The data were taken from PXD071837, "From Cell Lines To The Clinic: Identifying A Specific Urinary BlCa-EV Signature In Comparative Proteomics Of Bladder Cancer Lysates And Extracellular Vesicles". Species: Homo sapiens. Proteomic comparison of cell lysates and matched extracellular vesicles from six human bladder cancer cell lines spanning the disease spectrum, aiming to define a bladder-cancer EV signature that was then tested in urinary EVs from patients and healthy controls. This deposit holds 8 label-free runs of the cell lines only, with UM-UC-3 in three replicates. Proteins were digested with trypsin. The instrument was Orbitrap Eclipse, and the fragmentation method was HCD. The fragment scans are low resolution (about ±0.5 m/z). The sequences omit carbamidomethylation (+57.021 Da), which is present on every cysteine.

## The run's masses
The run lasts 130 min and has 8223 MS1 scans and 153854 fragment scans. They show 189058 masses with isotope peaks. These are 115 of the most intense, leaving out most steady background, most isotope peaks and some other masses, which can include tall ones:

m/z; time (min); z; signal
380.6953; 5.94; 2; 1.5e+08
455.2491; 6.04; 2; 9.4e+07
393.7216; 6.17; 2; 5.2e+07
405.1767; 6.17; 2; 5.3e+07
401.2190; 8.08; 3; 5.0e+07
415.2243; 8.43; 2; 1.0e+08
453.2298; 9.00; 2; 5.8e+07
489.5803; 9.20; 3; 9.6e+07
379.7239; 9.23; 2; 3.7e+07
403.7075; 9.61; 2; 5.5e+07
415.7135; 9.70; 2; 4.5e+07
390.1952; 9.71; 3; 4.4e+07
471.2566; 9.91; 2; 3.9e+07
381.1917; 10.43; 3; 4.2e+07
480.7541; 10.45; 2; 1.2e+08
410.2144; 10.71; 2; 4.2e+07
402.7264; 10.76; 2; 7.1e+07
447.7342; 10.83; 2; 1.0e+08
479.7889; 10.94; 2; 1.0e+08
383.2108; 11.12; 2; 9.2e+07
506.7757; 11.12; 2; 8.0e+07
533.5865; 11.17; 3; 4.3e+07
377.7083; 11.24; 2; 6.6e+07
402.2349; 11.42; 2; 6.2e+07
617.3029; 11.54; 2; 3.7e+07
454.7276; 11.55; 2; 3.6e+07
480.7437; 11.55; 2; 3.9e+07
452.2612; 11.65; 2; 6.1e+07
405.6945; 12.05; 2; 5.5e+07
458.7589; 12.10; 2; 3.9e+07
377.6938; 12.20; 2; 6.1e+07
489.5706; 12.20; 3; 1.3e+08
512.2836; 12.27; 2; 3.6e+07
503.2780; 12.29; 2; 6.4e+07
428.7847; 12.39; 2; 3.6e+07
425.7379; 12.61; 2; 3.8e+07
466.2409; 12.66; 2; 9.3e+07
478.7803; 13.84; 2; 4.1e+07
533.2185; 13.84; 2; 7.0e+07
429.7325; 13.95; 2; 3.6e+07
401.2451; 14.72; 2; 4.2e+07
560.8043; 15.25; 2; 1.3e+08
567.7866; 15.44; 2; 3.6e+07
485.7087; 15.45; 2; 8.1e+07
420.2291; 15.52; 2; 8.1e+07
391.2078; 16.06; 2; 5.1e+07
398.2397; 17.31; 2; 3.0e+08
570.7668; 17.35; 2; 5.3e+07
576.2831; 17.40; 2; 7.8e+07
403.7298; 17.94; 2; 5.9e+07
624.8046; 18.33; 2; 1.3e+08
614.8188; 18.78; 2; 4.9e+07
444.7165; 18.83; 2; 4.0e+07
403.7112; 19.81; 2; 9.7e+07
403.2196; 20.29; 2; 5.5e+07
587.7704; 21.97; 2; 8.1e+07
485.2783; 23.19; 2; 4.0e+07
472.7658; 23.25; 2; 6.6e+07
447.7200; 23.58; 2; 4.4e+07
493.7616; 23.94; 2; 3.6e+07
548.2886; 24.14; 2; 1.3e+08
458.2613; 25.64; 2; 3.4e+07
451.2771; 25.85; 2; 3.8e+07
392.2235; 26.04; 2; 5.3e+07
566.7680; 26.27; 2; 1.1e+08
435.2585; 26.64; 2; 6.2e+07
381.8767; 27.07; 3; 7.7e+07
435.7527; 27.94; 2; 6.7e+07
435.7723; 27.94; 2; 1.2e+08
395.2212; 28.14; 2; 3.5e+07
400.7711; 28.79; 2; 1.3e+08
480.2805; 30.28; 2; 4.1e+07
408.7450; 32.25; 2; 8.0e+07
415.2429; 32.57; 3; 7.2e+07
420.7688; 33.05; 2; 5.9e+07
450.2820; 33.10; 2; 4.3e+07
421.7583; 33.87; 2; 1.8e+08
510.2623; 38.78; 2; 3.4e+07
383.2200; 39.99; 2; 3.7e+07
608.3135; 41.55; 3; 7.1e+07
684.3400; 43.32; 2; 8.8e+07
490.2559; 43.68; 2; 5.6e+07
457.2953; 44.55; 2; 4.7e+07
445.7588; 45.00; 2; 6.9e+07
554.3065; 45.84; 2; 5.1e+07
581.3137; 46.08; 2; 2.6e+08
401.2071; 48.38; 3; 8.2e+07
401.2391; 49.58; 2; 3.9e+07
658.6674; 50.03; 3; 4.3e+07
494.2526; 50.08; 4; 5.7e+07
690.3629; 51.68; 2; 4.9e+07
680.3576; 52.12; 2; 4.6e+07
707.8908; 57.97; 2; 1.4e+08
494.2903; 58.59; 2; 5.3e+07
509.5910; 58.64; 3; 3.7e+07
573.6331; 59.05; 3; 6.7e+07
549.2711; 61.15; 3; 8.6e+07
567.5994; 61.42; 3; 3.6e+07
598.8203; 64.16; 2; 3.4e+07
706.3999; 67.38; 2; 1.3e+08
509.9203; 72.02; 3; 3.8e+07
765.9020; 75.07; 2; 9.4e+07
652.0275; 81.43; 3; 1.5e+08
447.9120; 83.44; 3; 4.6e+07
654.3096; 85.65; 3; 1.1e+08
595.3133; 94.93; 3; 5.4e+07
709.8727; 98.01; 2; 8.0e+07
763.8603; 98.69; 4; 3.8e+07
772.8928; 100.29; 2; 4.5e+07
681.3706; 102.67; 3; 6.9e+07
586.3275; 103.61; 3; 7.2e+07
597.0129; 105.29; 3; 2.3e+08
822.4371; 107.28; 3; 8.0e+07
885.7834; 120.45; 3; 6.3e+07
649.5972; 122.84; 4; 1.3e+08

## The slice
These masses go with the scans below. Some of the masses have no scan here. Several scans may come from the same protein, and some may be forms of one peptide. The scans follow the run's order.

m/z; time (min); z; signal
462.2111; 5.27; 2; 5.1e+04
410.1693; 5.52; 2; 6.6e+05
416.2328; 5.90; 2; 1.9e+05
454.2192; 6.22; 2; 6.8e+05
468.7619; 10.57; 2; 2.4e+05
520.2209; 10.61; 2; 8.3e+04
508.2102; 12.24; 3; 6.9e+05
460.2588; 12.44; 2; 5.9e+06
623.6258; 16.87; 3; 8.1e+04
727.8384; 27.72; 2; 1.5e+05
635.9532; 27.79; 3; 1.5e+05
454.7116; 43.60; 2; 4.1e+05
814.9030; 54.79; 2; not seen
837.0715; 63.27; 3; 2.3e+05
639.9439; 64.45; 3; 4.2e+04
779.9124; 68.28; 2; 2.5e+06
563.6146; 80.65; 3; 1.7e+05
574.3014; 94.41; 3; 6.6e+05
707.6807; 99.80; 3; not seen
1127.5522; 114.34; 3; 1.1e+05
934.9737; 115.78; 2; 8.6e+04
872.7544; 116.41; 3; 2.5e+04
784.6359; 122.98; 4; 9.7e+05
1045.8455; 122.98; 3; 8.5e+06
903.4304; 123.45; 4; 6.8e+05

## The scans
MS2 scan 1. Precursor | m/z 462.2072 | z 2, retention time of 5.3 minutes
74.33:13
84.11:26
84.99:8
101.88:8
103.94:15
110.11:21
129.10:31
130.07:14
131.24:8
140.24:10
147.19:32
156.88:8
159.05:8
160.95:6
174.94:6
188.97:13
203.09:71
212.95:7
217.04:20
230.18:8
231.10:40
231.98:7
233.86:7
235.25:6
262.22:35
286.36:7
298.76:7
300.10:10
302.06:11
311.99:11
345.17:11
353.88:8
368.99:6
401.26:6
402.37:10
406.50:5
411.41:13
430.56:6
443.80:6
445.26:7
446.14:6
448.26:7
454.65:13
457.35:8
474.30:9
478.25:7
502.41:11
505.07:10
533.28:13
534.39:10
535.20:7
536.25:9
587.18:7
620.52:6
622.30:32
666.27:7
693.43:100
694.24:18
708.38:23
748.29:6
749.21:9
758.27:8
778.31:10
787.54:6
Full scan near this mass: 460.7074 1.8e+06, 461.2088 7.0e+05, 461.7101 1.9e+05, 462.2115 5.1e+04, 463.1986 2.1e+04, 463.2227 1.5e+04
What each peak is: 262.22 [y2 +SR] | 478.25 [y4 +SE] | 622.30 [y6 +SG] | 693.43 [y7 +A] | 231.10 [b2 +TE] | 302.06 [b3 +A] | 533.28 [b6 +SGS] | 749.21 [b8 +ES] | 203.09 [a2] | 694.24 [y7 isotope]
Match: TEASGSESR
Match probability: 99%
Lower-ranked matches: -
From: Serine/threonine-protein phosphatase 6 regulatory subunit 2 (PPP6R2, O75170)

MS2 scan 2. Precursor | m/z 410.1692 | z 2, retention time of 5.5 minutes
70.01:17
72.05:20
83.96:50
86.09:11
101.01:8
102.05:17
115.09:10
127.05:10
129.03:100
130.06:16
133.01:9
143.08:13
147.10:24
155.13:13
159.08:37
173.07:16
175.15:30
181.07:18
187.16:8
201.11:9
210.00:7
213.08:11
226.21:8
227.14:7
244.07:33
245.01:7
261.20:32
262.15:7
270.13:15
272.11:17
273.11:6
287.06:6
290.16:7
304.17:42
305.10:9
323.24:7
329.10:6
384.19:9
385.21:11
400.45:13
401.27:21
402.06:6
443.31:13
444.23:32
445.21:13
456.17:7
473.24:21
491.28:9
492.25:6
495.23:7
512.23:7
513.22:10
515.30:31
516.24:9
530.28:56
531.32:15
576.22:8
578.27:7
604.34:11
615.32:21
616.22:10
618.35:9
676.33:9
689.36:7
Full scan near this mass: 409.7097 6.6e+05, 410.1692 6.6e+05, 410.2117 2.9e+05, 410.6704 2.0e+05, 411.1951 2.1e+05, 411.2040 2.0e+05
What each peak is: 147.10 [y1 +K] | 261.20 [y2 +N] | 473.24 [y4 +PD] | 530.28 [y5 +G] | 290.16 [b2 +EC] | 444.23 [b4 +GP] | 129.03 [y1-H2O] | 456.17 [y4-NH3] | 512.23 [y5-H2O] | 513.22 [y5-NH3] | 272.11 [b2-H2O] | 329.10 [b3-H2O] | 102.05 [a1] | 401.27 [precursor-H2O++] | 70.01 [Imm-P] | 445.21 [b4 isotope] | 531.32 [y5 isotope]
Match: ECGPDNK
Match probability: 99%
Lower-ranked matches: -
From: Integrin alpha-3 (ITGA3, P26006)

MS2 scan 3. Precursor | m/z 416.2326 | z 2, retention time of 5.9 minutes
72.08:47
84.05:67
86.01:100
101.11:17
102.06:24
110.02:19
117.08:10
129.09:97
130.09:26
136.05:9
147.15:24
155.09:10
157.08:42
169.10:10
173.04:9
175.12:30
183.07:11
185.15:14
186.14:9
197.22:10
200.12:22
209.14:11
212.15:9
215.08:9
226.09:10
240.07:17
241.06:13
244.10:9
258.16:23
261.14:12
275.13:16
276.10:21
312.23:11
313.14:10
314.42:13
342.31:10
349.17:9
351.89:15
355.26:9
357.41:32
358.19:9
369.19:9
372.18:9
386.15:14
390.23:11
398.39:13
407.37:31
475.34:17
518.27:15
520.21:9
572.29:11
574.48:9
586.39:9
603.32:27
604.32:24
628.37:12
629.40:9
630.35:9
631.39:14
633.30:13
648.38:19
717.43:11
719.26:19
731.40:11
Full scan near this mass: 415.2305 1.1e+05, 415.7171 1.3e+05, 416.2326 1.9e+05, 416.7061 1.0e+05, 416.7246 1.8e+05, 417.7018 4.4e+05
What each peak is: 147.15 [y1 +K] | 275.13 [y2 +K] | 390.23 [y3 +D] | 574.48 [y5 +LA] | 129.09 [b2 +AG] | 258.16 [b3 +E] | 240.07 [b3-H2O] | 101.11 [a2] | 407.37 [precursor-H2O++] | 86.01 [Imm-L/I]
Match: AGELADKK
Match probability: 80%
Lower-ranked matches: -
From: Probable ATP-dependent RNA helicase DDX23 (DDX23, Q9BUQ8), if the peptide is right

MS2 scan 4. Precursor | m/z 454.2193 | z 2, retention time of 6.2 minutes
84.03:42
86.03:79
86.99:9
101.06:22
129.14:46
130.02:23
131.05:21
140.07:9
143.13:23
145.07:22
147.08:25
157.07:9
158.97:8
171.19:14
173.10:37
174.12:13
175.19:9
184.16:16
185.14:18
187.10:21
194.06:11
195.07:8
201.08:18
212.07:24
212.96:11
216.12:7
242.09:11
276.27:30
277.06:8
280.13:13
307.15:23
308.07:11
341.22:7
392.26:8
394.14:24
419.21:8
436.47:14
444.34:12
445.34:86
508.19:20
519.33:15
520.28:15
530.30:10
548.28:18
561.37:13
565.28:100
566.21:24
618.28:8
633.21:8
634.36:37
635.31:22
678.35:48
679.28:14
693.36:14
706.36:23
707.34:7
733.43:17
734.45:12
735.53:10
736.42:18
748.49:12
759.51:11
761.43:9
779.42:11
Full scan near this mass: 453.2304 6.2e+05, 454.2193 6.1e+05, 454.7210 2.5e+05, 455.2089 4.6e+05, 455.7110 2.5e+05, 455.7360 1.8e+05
What each peak is: 147.08 [y1 +K] | 307.15 [y2 +C] | 394.14 [y3 +S] | 508.19 [y4 +N] | 565.28 [y5 +G] | 678.35 [y6 +I] | 779.42 [y7 +T] | 129.14 [y1-H2O] | 212.07 [b2-H2O] | 101.06 [a1] | 761.43 [b7 or y7-H2O] | 445.34 [precursor-H2O++] | 86.03 [Imm-L/I] | 566.21 [y5 isotope] | 679.28 [y6 isotope]
Match: QTIGNSCK
Match probability: 99%
Lower-ranked matches: -
From: Eukaryotic translation initiation factor 5 (EIF5, P55010)

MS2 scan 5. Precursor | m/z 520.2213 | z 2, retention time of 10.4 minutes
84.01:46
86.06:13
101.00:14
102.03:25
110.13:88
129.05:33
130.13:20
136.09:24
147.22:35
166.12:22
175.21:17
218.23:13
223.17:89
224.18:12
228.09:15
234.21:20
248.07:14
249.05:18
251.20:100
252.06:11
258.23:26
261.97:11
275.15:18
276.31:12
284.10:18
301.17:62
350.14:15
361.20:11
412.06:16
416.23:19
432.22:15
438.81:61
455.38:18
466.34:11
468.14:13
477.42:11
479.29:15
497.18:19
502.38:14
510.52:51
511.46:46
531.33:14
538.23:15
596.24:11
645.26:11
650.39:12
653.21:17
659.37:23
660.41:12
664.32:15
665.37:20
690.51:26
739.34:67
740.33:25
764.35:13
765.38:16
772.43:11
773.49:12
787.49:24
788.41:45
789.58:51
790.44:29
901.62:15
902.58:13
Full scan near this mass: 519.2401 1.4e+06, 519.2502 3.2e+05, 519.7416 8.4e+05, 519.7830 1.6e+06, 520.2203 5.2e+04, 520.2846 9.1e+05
What each peak is: 147.22 [y1 +K] | 234.21 [y2 +S] | 479.29 [y4 +MN] | 739.34 [y6 +ME] | 438.81 [y7++ +H] | 301.17 [b2 +YH] | 432.22 [b3 +M] | 129.05 [y1-H2O] | 788.41 [b6-H2O] | 110.13 [Imm-H] | 740.33 [y6 isotope]
Match: YHMEMNSK
Match probability: 99%
Lower-ranked matches: -
From: Oxysterol-binding protein-related protein 10 (OSBPL10, Q9BXB5)

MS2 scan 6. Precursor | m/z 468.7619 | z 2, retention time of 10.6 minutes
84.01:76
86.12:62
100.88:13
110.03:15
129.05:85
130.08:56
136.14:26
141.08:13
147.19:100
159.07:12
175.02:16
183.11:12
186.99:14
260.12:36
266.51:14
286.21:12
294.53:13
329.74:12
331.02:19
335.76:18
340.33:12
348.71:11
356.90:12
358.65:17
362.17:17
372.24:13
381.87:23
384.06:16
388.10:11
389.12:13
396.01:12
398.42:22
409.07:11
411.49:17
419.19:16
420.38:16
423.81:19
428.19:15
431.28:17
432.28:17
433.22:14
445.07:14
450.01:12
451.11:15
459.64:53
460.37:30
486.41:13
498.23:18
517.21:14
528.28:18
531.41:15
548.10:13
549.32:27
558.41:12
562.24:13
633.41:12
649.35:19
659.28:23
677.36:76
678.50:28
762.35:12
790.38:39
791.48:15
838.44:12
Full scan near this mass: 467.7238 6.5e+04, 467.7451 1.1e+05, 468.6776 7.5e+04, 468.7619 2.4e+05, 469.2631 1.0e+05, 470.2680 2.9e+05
What each peak is: 147.19 [y1 +K] | 260.12 [y2 +L] | 389.12 [y3 +E] | 419.19 [b3 +VYR] | 548.10 [b4 +E] | 677.36 [b5 +E] | 790.38 [b6 +L] | 129.05 [y1-H2O] | 372.24 [y3-NH3] | 659.28 [b5-H2O] | 459.64 [precursor-H2O++] | 86.12 [Imm-L/I] | 136.14 [Imm-Y] | 678.50 [b5 isotope] | 791.48 [b6 isotope]
Match: VYREELK
Match probability: 60%
Lower-ranked matches: -
From: Annexin A1 (ANXA1, P04083), if the peptide is right

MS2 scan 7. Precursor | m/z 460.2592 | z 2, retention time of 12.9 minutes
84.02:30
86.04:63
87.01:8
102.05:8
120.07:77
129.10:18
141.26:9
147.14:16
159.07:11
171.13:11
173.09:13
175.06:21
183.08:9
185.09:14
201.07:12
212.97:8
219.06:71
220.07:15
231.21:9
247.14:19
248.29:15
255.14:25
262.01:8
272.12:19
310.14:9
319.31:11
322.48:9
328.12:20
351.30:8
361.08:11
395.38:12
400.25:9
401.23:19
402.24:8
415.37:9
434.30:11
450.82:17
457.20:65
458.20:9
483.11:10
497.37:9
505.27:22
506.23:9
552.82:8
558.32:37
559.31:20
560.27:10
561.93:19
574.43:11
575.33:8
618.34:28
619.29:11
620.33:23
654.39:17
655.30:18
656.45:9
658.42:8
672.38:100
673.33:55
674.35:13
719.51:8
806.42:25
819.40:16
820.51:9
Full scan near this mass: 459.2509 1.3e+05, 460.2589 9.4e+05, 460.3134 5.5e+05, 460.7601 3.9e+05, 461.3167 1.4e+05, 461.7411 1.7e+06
What each peak is: 147.14 [y1 +K] | 319.31 [y3 +AT] | 505.27 [y5 +VS] | 620.33 [y6 +D] | 806.42 [y8 +VS] | 672.38 [b7] | 129.10 [y1-H2O] | 654.39 [b7-H2O] | 185.09 [a2] | 272.12 [a3] | 506.23 [y5 isotope] | 673.33 [b7 isotope]
Match: LVSDVSATK
Match probability: 90%
Lower-ranked matches: -
From: Fibronectin type III domain-containing protein 11 (FNDC11, Q9BVV2)

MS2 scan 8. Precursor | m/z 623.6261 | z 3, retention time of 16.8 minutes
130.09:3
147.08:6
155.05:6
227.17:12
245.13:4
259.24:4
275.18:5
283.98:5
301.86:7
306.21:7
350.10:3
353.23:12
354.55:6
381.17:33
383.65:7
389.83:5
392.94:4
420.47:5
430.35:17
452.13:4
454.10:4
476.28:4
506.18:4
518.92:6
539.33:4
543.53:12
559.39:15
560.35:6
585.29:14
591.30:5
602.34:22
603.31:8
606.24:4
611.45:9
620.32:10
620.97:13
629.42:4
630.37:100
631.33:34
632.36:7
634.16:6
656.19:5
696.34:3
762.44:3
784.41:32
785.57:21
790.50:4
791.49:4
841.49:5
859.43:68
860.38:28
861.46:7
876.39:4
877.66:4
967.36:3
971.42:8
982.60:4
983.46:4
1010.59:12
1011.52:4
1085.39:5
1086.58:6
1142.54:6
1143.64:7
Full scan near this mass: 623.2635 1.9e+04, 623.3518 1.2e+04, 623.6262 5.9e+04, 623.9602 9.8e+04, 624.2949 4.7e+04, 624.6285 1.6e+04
What each peak is: 147.08 [y1 +K] | 275.18 [y2 +Q] | 762.44 [y6] | 859.43 [y7 +P] | 430.35 [y7++] | 543.53 [y9++ +PE] | 1142.54 [y10 +G] | 620.32 [y11++ +P] | 559.39 [b5] | 630.37 [b6 +A] | 784.41 [b8 +PG] | 392.94 [b8++] | 1010.59 [b10 +PE] | 130.09 [y1-NH3] | 841.49 [y7-H2O] | 971.42 [y8-NH3] | 611.45 [y11-H2O++] | 227.17 [b2-NH3] | 602.34 [a6] | 560.35 [b5 isotope] | 631.33 [b6 isotope] | 785.57 [b8 isotope] | 860.38 [y7 isotope] | 1011.52 [b10 isotope]
Match: SRDSLAPGPEPQDEDQK
Match probability: 99%
Lower-ranked matches: -
From: Rho guanine nucleotide exchange factor 10 (ARHGEF10, O15013)

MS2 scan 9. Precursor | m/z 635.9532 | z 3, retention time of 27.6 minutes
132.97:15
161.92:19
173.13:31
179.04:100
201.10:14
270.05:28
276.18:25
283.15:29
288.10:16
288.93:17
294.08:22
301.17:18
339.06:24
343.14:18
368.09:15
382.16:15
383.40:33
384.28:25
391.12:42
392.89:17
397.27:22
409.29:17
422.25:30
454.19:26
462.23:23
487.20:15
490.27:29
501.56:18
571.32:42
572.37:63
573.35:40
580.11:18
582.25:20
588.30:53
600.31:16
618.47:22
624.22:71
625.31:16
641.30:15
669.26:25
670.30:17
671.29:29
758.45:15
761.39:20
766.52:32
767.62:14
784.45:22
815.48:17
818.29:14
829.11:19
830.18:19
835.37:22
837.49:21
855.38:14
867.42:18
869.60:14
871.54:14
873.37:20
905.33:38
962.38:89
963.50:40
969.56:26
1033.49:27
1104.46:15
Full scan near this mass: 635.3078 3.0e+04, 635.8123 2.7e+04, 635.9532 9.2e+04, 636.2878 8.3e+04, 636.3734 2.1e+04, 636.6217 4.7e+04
What each peak is: 179.04 [y1 +C] | 339.06 [y2 +C] | 624.22 [y5 +PTS] | 761.39 [y6 +H] | 818.29 [y7 +G] | 905.33 [y8 +S] | 962.38 [y9 +G] | 1033.49 [y10 +A] | 1104.46 [y11 +A] | 201.10 [b2 +IS] | 288.10 [b3 +S] | 600.31 [b6 +IQA] | 501.56 [b11++] | 173.13 [a2] | 572.37 [a6] | 784.45 [b8-H2O or b17++] | 855.38 [b18-H2O++ or b9-H2O] | 625.31 [y5 isotope] | 963.50 [y9 isotope]
Match: ISSIQATTAAGSGHPTSCC
Match probability: 99%
Lower-ranked matches: -
From: Transketolase (TKT, P29401)

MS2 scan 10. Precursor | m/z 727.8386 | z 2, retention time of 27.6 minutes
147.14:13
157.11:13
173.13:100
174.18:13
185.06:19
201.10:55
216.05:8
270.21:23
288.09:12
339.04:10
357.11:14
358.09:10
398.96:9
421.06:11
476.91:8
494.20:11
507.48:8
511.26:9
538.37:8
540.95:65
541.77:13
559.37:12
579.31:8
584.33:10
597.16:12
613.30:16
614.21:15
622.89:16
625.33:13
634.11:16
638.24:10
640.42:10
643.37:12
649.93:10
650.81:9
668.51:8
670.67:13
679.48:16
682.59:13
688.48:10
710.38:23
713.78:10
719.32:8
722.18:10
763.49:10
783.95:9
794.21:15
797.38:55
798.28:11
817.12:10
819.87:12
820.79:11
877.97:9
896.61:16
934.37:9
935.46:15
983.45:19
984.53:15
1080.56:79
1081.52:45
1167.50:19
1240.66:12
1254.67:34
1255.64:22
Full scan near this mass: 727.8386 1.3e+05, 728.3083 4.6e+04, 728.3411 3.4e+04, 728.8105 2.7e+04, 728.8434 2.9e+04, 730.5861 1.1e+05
What each peak is: 147.14 [y1 +K] | 494.20 [y4 +TMD] | 710.38 [y6 +SE] | 797.38 [y7 +S] | 896.61 [y8 +V] | 983.45 [y9 +S] | 1080.56 [y10 +P] | 540.95 [y10++] | 1167.50 [y11 +S] | 584.33 [y11++] | 1254.67 [y12 +S] | 201.10 [b2 +SI] | 288.09 [b3 +S] | 559.37 [b6 +SPS] | 270.21 [b3-H2O] | 357.11 [b4-H2O] | 640.42 [b7-H2O] | 173.13 [a2] | 798.28 [y7 isotope] | 984.53 [y9 isotope] | 1081.52 [y10 isotope] | 1255.64 [y12 isotope]
Match: SISSPSVSSETMDK
Match probability: 99%
Lower-ranked matches: -
From: E3 SUMO-protein ligase RanBP2 (RANBP2, P49792)

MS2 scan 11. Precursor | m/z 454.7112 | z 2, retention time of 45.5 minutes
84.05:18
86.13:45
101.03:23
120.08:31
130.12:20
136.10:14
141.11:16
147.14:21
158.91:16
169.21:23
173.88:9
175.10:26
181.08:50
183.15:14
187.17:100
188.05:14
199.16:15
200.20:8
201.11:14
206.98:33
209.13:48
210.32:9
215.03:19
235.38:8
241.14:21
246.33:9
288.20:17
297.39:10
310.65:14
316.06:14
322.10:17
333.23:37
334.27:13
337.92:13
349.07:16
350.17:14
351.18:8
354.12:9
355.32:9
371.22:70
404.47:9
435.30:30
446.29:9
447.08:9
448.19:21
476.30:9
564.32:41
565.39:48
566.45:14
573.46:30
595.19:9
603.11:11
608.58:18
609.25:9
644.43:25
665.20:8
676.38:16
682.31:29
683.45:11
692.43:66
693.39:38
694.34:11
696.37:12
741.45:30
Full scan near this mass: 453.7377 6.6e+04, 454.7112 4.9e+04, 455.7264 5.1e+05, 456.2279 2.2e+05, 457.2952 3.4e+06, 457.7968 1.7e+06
What each peak is: -
Match: no confident match

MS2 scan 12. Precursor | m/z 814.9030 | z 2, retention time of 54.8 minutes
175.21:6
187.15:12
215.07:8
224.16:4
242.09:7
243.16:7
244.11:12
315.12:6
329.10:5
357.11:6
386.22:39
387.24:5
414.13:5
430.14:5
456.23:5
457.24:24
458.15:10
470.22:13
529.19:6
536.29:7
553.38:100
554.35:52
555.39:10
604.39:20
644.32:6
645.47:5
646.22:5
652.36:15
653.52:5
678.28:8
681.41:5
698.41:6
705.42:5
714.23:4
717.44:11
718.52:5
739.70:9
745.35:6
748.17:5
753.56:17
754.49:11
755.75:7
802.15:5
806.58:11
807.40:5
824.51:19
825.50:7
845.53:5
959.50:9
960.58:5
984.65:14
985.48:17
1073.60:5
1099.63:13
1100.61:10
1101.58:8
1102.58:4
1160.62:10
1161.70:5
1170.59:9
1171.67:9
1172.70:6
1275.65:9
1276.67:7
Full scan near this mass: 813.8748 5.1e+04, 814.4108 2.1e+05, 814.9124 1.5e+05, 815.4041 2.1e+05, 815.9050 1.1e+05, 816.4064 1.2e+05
What each peak is: 175.21 [y1 +R] | 456.23 [y4 +PAI] | 553.38 [y5 +P] | 652.36 [y6 +V] | 753.56 [y7 +T] | 824.51 [y8 +A] | 984.65 [y9 +C] | 1099.63 [y10 +D] | 1170.59 [y11 +A] | 215.07 [b2 +TL] | 536.29 [y5-NH3] | 959.50 [b9-H2O] | 187.15 [a2] | 653.52 [y6 isotope] | 825.50 [y8 isotope] | 960.58 [b9-H2O isotope] | 1100.61 [y10 isotope]
Match: TLN(deam)EADCATVPPAIR
Match probability: 80%
Lower-ranked matches: -
From: Succinate dehydrogenase [ubiquinone] flavoprotein subunit, mitochondrial (SDHA, P31040), if the peptide is right

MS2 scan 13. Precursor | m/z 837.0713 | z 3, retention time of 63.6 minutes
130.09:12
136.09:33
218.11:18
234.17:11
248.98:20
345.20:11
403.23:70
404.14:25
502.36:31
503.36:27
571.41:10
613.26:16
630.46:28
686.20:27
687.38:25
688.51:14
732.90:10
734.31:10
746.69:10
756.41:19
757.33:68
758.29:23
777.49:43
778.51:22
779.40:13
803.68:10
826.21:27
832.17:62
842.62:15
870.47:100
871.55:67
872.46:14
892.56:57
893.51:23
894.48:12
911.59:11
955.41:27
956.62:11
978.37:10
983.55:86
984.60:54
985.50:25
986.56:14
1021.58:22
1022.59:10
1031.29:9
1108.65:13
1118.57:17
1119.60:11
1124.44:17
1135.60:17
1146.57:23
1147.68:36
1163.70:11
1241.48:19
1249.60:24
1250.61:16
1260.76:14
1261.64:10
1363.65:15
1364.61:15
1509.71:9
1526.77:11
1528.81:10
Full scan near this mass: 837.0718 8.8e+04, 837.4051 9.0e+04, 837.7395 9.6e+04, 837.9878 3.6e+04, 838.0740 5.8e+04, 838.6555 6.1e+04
What each peak is: 218.11 [y2 +AK] | 403.23 [y4 +GQ] | 502.36 [y5 +V] | 630.46 [y6 +Q] | 777.49 [y7 +F] | 892.56 [y8 +D] | 1021.58 [y9 +E] | 1135.60 [y10 +N] | 1249.60 [y11 +N] | 1363.65 [y12 +N] | 1526.77 [y13 +Y] | 803.68 [y21+++] | 345.20 [b3 +TSR] | 571.41 [b5 +PE] | 686.20 [b6 +N(deam)] | 757.33 [b7 +A] | 870.47 [b8 +I] | 983.55 [b9 +I] | 1260.76 [b11 +YN] | 130.09 [y1-NH3] | 1509.71 [y13-NH3] | 1118.57 [y10-NH3 or a10] | 1146.57 [b10 or b20++] | 136.09 [Imm-Y] | 404.14 [y4 isotope] | 758.29 [b7 isotope] | 778.51 [y7 isotope] | 871.55 [b8 isotope] | 893.51 [y8 isotope] | 984.60 [b9 isotope] | 1022.59 [y9 isotope] | 1250.61 [y11 isotope] | 1261.64 [b11 isotope] | 1364.61 [y12 isotope]
Match: TSRPEN(deam)AIIYNNNEDFQVGQAK
Match probability: 90%
Lower-ranked matches: -
From: Transketolase (TKT, P29401)

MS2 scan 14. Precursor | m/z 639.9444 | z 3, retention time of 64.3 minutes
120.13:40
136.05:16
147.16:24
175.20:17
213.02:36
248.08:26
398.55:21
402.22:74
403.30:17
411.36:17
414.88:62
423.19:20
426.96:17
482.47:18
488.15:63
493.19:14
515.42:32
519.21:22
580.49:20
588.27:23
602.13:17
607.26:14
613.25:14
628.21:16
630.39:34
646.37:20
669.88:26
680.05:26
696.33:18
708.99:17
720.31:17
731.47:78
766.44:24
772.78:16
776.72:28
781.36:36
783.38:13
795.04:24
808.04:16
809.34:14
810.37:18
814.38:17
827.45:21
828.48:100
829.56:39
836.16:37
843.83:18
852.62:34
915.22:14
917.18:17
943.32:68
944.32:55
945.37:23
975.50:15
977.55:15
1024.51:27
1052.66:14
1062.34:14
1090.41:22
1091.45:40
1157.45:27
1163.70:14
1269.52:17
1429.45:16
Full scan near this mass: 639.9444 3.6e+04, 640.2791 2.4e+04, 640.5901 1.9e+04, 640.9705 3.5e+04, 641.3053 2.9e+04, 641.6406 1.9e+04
What each peak is: 147.16 [y1 +K] | 402.22 [y4 +PGT] | 515.42 [y5 +I] | 630.39 [y6 +D] | 731.47 [y7 +T] | 828.48 [y8 +P] | 414.88 [y8++] | 975.50 [y9 +F] | 488.15 [y9++] | 669.88 [y12++ +PD(na)E] | 720.31 [y13++ +T] | 248.08 [b2 +SC] | 814.38 [b8] | 943.32 [b9 +E] | 1090.41 [b10 +F] | 810.37 [y8-H2O] | 836.16 [y16++ or b16++] | 120.13 [Imm-F] | 403.30 [y4 isotope] | 829.56 [y8 isotope]
Match: SCGSSTPDEFPTDIPGTK + a sodium ion in place of a proton (+21.982 Da) (site open)
Match probability: 90%
Lower-ranked matches: -
From: Eukaryotic translation initiation factor 2 subunit 3 (EIF2S3, P41091)

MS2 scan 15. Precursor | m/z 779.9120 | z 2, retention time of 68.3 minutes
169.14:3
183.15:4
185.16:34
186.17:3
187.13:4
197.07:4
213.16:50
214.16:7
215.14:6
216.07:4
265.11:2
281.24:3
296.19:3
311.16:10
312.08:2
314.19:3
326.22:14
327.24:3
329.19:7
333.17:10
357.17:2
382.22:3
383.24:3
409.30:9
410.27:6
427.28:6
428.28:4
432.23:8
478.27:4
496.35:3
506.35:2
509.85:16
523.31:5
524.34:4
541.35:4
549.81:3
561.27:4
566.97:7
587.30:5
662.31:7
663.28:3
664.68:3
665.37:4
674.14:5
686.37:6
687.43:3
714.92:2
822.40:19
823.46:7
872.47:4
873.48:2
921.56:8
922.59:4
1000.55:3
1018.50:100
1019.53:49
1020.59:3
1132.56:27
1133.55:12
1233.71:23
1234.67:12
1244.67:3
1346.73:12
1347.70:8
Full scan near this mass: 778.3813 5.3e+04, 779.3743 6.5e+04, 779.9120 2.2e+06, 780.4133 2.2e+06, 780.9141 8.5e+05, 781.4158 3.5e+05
What each peak is: 333.17 [y3 +GEK] | 432.23 [y4 +V] | 561.27 [y5 +E] | 662.31 [y6 +T] | 822.40 [y7 +C] | 921.56 [y8 +V] | 1018.50 [y9 +P] | 509.85 [y9++] | 1132.56 [y10 +N] | 566.97 [y10++] | 1233.71 [y11 +T] | 1346.73 [y12 +L] | 213.16 [b2 +IV] | 326.22 [b3 +L] | 427.28 [b4 +T] | 541.35 [b5 +N] | 1000.55 [y9-H2O] | 409.30 [b4-H2O] | 523.31 [b5-H2O] | 185.16 [a2] | 663.28 [y6 isotope] | 823.46 [y7 isotope] | 922.59 [y8 isotope] | 1019.53 [y9 isotope] | 1133.55 [y10 isotope] | 1234.67 [y11 isotope] | 1347.70 [y12 isotope]
Match: IVLTNPVCTEVGEK
Match probability: 99%
Lower-ranked matches: -
From: Eukaryotic translation initiation factor 2 subunit 3 (EIF2S3, P41091) (or a close relative)

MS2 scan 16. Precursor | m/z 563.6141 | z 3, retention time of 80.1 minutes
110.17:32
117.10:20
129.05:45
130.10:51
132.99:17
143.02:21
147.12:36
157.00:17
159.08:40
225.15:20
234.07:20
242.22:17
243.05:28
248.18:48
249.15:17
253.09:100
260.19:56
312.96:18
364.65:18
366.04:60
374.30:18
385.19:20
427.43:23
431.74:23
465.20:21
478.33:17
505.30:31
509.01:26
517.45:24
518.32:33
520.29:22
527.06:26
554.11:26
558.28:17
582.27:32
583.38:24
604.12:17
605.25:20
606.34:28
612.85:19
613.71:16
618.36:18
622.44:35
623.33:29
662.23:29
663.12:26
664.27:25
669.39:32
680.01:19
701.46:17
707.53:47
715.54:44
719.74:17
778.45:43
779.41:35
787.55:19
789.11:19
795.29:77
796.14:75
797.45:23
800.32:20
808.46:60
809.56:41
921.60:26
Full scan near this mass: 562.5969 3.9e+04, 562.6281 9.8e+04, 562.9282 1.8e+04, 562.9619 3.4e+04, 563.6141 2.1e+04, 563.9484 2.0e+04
What each peak is: 147.12 [y1 +K] | 260.19 [y2 +L] | 374.30 [y3 +N] | 505.30 [y4 +M] | 606.34 [y5 +T] | 707.53 [y6 +T] | 808.46 [y7 +T] | 921.60 [y8 +I] | 680.01 [y11++ +NHW] | 795.29 [y13++ +CA] | 582.27 [b5] | 129.05 [y1-H2O] | 242.22 [y2-H2O] | 715.54 [y12++ or b12++] | 110.17 [Imm-H] | 159.08 [Imm-W]
Match: VCANHWITTTMNLK
Match probability: 99%
Lower-ranked matches: -
From: E3 SUMO-protein ligase RanBP2 (RANBP2, P49792) (or a close relative)

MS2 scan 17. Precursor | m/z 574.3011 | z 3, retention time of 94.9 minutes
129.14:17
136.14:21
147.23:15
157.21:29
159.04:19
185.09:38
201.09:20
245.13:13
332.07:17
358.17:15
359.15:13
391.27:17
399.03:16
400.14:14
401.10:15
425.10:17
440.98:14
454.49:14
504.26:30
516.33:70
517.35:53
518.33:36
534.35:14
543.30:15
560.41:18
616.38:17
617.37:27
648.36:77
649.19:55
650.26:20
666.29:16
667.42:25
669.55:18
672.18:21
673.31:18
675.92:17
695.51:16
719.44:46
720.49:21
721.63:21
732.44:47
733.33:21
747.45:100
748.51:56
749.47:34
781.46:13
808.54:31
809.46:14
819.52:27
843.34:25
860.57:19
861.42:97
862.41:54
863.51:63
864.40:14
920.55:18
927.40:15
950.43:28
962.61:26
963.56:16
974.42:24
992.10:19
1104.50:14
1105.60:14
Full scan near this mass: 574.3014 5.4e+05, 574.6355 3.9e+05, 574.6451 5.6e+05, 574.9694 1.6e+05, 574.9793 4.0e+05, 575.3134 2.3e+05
What each peak is: 147.23 [y1 +K] | 332.07 [y3 +GQ] | 504.26 [y5 +GD] | 617.37 [y6 +L] | 732.44 [y7 +D] | 861.42 [y8 +E] | 974.42 [y9 +L] | 534.35 [b4] | 648.36 [b5 +N] | 747.45 [b6 +V] | 860.57 [b7 +L] | 1104.50 [b9 +ED] | 695.51 [b12++ +LGD] | 516.33 [b4-H2O] | 719.44 [a6] | 129.14 [a1 or y1-H2O] | 136.14 [Imm-Y] | 733.33 [y7 isotope] | 748.51 [b6 isotope] | 862.41 [y8 isotope]
Match: RYTLNVLEDLGDGQK
Match probability: 90%
Lower-ranked matches: AGEEQAKFENQLKTK (confidence 5%)
From: Plastin-3 (PLS3, P13797)

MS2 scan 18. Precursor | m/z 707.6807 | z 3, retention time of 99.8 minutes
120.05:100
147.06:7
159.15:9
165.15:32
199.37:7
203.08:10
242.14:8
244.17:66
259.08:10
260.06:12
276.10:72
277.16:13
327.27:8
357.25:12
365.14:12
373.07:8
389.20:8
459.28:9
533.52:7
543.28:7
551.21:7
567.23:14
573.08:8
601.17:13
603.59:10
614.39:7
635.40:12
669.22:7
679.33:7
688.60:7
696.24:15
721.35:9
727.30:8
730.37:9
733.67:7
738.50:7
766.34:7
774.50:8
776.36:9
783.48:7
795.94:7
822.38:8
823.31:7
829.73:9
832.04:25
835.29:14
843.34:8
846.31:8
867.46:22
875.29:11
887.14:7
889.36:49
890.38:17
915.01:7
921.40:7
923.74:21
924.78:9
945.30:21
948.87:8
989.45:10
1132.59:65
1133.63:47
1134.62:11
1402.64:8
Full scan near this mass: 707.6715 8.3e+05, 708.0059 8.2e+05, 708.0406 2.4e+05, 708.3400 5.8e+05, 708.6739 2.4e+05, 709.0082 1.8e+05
What each peak is: 147.06 [y1 +K] | 244.17 [y2 +P] | 357.25 [y3 +I] | 738.50 [y6 +FSF] | 1132.59 [y9 +PCH] | 567.23 [y9++] | 923.74 [y16++] | 276.10 [b2 +FQ] | 389.20 [b3 +I] | 989.45 [b9] | 721.35 [y6-NH3] | 259.08 [b2-NH3] | 459.28 [b4-NH3] | 120.05 [Imm-F] | 1133.63 [y9 isotope]
Match: FQISNN(deam)GQVPCHFSFIPK
Match probability: 90%
Lower-ranked matches: FQISN(deam)NGQVPCHFSFIPK (confidence 5%)
From: Inositol polyphosphate 5-phosphatase OCRL (OCRL, Q01968)

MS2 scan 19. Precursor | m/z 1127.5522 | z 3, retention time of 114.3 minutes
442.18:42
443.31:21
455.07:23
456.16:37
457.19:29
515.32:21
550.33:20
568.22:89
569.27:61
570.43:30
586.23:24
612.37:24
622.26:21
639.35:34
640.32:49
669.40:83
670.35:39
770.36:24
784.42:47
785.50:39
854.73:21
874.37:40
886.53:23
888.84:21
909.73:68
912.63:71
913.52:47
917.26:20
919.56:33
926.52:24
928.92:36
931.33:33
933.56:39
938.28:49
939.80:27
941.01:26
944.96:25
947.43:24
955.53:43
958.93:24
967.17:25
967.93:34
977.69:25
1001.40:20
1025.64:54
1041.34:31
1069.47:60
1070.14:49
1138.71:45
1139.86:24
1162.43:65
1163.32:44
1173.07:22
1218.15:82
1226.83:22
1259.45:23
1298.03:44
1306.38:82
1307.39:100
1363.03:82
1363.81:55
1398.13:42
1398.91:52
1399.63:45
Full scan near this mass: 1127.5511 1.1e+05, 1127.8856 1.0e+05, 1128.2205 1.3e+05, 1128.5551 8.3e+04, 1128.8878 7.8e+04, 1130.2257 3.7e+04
What each peak is: 442.18 [y4] | 669.40 [y6 +NL] | 784.42 [y7 +N(deam)] | 912.63 [y8 +Q] | 1025.64 [y9 +L] | 1138.71 [y10 +L] | 909.73 [y16++] | 967.17 [y17++ +D] | 1069.47 [y19++ +GF] | 1162.43 [y20++ +W] | 1306.38 [y22++ +CQ] | 1363.03 [y23++ +I] | 1398.13 [y24++ +A] | 586.23 [b6] | 770.36 [b8 +AI] | 939.80 [b17++] | 670.35 [y6 isotope] | 913.52 [y8 isotope] | 1139.86 [y10 isotope]
Match: ETGANLAICQWGFDDEANHLLLQN(deam)NLPAVR
Match probability: 25%
Lower-ranked matches: ETGANLAICQWGFDDEANHLLLQNN(deam)LPAVR (confidence 15%)
From: T-complex protein 1 subunit epsilon (CCT5, P48643), if the peptide is right

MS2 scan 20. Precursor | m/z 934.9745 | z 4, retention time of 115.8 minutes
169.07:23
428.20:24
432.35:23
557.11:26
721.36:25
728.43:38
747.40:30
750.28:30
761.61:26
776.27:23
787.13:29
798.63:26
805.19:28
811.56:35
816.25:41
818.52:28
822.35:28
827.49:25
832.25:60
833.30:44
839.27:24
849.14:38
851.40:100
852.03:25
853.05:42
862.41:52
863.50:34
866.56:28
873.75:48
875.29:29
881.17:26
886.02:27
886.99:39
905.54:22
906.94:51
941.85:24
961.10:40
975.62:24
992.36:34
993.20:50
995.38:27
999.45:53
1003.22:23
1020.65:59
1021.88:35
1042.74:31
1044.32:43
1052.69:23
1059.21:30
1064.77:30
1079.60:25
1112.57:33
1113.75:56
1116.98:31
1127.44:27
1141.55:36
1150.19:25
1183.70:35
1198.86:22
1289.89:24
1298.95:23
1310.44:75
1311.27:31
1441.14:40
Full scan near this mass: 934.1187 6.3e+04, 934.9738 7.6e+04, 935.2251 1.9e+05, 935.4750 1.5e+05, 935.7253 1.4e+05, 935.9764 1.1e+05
What each peak is: -
Match: unknown

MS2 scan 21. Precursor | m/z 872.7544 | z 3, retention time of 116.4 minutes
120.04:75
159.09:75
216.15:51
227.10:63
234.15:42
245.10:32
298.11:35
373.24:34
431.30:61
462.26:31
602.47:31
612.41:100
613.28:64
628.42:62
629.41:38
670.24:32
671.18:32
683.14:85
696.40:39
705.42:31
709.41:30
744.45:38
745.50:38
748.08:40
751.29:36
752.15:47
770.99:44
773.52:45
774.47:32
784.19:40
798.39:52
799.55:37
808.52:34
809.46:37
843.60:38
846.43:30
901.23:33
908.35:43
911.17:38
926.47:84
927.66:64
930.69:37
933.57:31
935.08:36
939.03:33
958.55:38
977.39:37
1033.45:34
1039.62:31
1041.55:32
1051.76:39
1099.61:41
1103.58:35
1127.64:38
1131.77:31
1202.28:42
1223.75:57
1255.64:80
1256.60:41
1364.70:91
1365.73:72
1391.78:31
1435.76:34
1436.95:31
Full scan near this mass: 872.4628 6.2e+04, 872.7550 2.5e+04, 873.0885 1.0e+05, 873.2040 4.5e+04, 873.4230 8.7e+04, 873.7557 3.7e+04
What each peak is: 234.15 [y2 +SK] | 670.24 [y6] | 798.39 [y7 +Q] | 926.47 [y8 +Q] | 1039.62 [y9 +I] | 1364.70 [y12 +PEV] | 683.14 [y12++] | 1435.76 [y13 +A] | 784.19 [y14++ +M] | 1127.64 [y20++] | 216.15 [b2 +NT] | 462.26 [b4 +FV] | 120.04 [Imm-F] | 159.09 [Imm-W] | 927.66 [y8 isotope] | 1365.73 [y12 isotope] | 1436.95 [y13 isotope]
Match: NTFVGTPFWMAPEVIQQSAYDSK
Match probability: 99%
Lower-ranked matches: -
From: Serine/threonine-protein kinase 26 (STK26, Q9P289)

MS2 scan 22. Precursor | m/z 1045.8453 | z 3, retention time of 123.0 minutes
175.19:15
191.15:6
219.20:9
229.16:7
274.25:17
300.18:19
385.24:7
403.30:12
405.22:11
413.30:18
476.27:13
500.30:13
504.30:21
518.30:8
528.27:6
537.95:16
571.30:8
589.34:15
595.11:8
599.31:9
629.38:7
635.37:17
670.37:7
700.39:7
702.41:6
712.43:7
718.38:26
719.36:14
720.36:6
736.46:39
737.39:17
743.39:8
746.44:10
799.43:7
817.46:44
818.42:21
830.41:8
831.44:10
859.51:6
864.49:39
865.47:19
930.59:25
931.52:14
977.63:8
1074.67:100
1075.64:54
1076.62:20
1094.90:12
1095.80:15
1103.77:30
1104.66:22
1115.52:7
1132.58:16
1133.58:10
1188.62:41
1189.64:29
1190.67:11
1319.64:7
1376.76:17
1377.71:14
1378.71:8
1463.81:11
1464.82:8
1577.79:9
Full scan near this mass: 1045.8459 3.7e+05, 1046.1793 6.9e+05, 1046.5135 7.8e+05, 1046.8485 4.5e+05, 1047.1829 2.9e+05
What each peak is: 175.19 [y1 +R] | 274.25 [y2 +V] | 403.30 [y3 +E] | 504.30 [y4 +T] | 635.37 [y5 +M] | 736.46 [y6 +T] | 864.49 [y7 +Q] | 977.63 [y8 +I] | 1074.67 [y9 +P] | 537.95 [y9++] | 1188.62 [y10 +N] | 595.11 [y10++] | 1319.64 [y11 +M] | 1376.76 [y12 +G] | 1463.81 [y13 +S] | 1577.79 [y14 +N] | 1103.77 [y20++] | 219.20 [b2 +AF] | 405.22 [b4 +AD] | 476.27 [b5 +A] | 589.34 [b6 +L] | 718.38 [b7 +E] | 817.46 [b8 +V] | 930.59 [b9 +I] | 385.24 [y3-H2O] | 571.30 [b6-H2O] | 700.39 [b7-H2O] | 799.43 [b8-H2O] | 191.15 [a2] | 737.39 [y6 isotope] | 818.42 [b8 isotope] | 865.47 [y7 isotope] | 931.52 [b9 isotope] | 1075.64 [y9 isotope] | 1189.64 [y10 isotope] | 1377.71 [y12 isotope] | 1464.82 [y13 isotope]
Match: AFADALEVIPMALSENSGMNPIQTMTEVR
Match probability: 99%
Lower-ranked matches: -
From: T-complex protein 1 subunit epsilon (CCT5, P48643)

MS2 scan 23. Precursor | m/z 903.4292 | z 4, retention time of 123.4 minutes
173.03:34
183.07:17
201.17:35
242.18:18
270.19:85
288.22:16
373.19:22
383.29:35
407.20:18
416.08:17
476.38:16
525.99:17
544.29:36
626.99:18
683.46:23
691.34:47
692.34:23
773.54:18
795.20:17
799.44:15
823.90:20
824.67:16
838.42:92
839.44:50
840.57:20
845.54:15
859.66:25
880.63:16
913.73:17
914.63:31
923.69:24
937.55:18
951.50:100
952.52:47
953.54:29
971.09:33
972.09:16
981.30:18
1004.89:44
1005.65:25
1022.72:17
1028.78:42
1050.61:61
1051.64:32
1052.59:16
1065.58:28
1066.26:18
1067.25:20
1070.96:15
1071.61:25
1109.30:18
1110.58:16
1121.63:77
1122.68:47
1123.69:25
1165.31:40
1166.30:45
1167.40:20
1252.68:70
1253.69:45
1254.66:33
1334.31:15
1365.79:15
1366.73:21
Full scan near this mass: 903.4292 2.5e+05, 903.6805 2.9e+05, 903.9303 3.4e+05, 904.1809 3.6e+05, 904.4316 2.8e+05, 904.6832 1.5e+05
What each peak is: 407.20 [y3 +TMR] | 544.29 [y4 +H] | 691.34 [y5 +F] | 838.42 [y6 +F] | 951.50 [y7 +L] | 476.38 [y7++] | 1050.61 [y8 +V] | 525.99 [y8++] | 1121.63 [y9 +A] | 1252.68 [y10 +M] | 626.99 [y10++] | 1365.79 [y11 +I] | 1022.72 [y17++] | 1066.26 [y18++ +S] | 1165.31 [y20++ +PT] | 1334.31 [y24++] | 913.73 [y25+++ +A] | 971.09 [y27+++ +TA] | 1070.96 [y30+++ +QAT] | 201.17 [b2 +IS] | 288.22 [b3 +S] | 183.07 [b2-H2O] | 270.19 [b3-H2O] | 383.29 [b4-H2O] | 1071.61 [b12-NH3] | 173.03 [a2] | 845.54 [a9] | 683.46 [y11++ or b7-H2O] | 692.34 [y5 isotope] | 839.44 [y6 isotope] | 952.52 [y7 isotope] | 1051.64 [y8 isotope] | 1122.68 [y9 isotope] | 1253.69 [y10 isotope]
Match: ISSIQATTAAGSGHPTSCCSAAEIMAVLFFHTMR
Match probability: 99%
Lower-ranked matches: -
From: Transketolase (TKT, P29401)

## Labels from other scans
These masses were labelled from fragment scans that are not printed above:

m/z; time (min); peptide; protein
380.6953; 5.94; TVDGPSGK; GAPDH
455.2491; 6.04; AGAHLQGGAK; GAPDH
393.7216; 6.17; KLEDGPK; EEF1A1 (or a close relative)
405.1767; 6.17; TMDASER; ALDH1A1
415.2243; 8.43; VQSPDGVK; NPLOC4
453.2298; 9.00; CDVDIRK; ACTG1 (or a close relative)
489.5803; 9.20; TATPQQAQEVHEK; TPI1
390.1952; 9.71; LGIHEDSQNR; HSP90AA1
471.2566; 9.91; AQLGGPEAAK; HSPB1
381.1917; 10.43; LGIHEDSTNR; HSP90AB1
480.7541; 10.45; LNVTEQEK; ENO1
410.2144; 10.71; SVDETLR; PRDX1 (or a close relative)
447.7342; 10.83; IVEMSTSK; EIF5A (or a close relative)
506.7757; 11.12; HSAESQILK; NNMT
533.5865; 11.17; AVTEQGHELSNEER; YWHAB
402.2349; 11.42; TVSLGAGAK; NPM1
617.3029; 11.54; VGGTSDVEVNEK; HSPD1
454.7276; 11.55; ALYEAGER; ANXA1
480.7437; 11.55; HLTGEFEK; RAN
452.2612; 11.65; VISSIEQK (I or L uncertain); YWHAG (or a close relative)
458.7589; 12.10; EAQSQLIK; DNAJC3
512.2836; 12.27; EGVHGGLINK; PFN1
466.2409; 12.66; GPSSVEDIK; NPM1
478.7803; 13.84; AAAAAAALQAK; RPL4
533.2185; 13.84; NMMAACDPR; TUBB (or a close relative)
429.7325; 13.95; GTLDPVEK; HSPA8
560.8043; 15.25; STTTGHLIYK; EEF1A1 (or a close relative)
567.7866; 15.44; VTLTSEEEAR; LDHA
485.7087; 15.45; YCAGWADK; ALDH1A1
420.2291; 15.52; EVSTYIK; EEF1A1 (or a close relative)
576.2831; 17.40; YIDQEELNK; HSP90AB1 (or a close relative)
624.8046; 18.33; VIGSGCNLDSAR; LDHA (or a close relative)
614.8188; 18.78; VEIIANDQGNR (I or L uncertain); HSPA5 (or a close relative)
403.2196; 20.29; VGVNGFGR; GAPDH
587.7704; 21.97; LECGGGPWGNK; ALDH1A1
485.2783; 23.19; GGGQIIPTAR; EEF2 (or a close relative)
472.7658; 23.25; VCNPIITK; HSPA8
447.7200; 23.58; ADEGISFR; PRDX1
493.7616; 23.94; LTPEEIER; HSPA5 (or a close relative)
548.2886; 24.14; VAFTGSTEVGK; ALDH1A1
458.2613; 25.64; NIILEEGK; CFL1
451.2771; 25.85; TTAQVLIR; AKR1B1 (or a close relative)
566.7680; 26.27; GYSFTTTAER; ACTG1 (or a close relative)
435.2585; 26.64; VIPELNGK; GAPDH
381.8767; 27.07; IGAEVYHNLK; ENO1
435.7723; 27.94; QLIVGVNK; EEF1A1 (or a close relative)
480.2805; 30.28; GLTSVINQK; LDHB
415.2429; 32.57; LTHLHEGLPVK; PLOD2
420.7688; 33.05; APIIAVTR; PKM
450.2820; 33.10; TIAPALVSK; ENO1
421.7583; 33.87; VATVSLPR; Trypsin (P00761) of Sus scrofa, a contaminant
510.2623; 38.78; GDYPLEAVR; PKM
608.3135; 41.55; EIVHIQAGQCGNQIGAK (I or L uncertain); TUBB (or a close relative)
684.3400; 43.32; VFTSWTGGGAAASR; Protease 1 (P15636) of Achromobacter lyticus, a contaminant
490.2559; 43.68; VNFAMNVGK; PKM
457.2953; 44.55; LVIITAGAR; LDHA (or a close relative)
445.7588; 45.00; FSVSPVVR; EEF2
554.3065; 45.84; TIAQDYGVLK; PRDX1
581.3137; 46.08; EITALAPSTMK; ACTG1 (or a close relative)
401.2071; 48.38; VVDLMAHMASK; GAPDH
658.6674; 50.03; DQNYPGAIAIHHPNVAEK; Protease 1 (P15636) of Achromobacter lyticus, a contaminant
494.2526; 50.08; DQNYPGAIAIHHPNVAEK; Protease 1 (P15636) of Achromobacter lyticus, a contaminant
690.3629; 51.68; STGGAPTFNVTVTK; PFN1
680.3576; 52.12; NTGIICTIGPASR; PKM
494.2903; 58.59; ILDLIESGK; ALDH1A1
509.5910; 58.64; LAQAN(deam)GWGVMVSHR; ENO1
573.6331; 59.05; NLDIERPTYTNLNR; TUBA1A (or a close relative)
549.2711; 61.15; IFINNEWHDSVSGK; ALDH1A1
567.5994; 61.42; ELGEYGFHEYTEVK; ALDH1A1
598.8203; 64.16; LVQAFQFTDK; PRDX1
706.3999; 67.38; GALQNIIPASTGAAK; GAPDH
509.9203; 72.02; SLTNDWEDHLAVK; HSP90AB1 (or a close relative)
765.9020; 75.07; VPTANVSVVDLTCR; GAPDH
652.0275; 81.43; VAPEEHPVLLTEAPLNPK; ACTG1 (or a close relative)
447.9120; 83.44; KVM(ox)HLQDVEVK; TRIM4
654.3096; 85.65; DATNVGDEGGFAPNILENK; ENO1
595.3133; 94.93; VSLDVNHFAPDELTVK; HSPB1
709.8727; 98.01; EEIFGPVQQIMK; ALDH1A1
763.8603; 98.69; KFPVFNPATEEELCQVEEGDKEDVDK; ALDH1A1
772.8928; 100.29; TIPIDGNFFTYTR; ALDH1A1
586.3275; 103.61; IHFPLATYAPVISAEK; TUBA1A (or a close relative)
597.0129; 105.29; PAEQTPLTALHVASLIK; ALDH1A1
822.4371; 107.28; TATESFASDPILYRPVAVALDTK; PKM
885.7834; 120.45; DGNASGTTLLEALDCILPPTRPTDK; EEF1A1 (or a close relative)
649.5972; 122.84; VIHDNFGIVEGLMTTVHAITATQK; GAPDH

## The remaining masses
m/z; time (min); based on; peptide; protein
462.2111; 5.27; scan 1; TEASGSESR; PPP6R2
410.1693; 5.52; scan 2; ECGPDNK; ITGA3
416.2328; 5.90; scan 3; AGELADKK (uncertain); DDX23, if the peptide is right
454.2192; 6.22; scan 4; QTIGNSCK; EIF5
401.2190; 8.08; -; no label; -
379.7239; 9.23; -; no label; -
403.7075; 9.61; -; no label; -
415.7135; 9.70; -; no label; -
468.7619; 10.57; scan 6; VYREELK (uncertain); ANXA1, if the peptide is right
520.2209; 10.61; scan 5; YHMEMNSK; OSBPL10
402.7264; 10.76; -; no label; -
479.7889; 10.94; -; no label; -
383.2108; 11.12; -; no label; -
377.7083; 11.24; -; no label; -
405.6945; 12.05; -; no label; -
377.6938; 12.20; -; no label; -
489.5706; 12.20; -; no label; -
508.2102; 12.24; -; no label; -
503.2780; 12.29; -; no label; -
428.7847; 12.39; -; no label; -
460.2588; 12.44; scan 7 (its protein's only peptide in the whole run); LVSDVSATK; FNDC11 (rests on one peptide)
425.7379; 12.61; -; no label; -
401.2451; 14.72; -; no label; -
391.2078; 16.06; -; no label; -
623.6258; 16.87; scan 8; SRDSLAPGPEPQDEDQK; ARHGEF10
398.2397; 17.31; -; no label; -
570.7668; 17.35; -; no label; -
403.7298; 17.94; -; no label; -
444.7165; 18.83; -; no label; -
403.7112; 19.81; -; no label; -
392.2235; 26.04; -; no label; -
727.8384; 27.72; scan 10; SISSPSVSSETMDK; RANBP2
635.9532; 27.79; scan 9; ISSIQATTAAGSGHPTSCC; TKT
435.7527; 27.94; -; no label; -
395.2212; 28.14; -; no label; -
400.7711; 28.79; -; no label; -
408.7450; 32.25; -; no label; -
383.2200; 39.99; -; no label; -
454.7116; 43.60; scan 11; no label; -
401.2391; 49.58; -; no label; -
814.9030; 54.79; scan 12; TLN(deam)EADCATVPPAIR (uncertain); SDHA, if the peptide is right
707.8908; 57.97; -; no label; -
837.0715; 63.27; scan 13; TSRPEN(deam)AIIYNNNEDFQVGQAK; TKT
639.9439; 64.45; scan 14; SCGSSTPDEFPTDIPGTK with a sodium ion in place of a proton (+21.982 Da) (unlocalised); EIF2S3
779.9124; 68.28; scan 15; IVLTNPVCTEVGEK; EIF2S3 (or a close relative)
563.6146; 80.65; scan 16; VCANHWITTTMNLK; RANBP2 (or a close relative)
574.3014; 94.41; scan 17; RYTLNVLEDLGDGQK; PLS3
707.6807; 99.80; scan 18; FQISNN(deam)GQVPCHFSFIPK (site uncertain); OCRL
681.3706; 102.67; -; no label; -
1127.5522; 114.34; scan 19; ETGANLAICQWGFDDEANHLLLQN(deam)NLPAVR (only a guess); CCT5, if the peptide is right
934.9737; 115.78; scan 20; no label; -
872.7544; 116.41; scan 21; NTFVGTPFWMAPEVIQQSAYDSK; STK26
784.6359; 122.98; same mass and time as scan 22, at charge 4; AFADALEVIPMALSENSGMNPIQTMTEVR; CCT5
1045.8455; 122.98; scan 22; AFADALEVIPMALSENSGMNPIQTMTEVR; CCT5
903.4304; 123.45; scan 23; ISSIQATTAAGSGHPTSCCSAAEIMAVLFFHTMR; TKT

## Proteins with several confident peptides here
- Scans 9, 13 and 23: 3 peptides of Transketolase (TKT, P29401). These scans cover residues 24-57 and 472-493 of its 623 residues.
- Scans 10 and 16: 2 peptides of E3 SUMO-protein ligase RanBP2 (RANBP2, P49792). These scans cover residues 2083-2096 and 2802-2815 of its 3224 residues. 1 of the peptides could also come from a close relative.
- Scans 14 and 15: 2 peptides of Eukaryotic translation initiation factor 2 subunit 3 (EIF2S3, P41091). These scans cover residues 104-121 and 427-440 of its 472 residues. 1 of the peptides could also come from a close relative.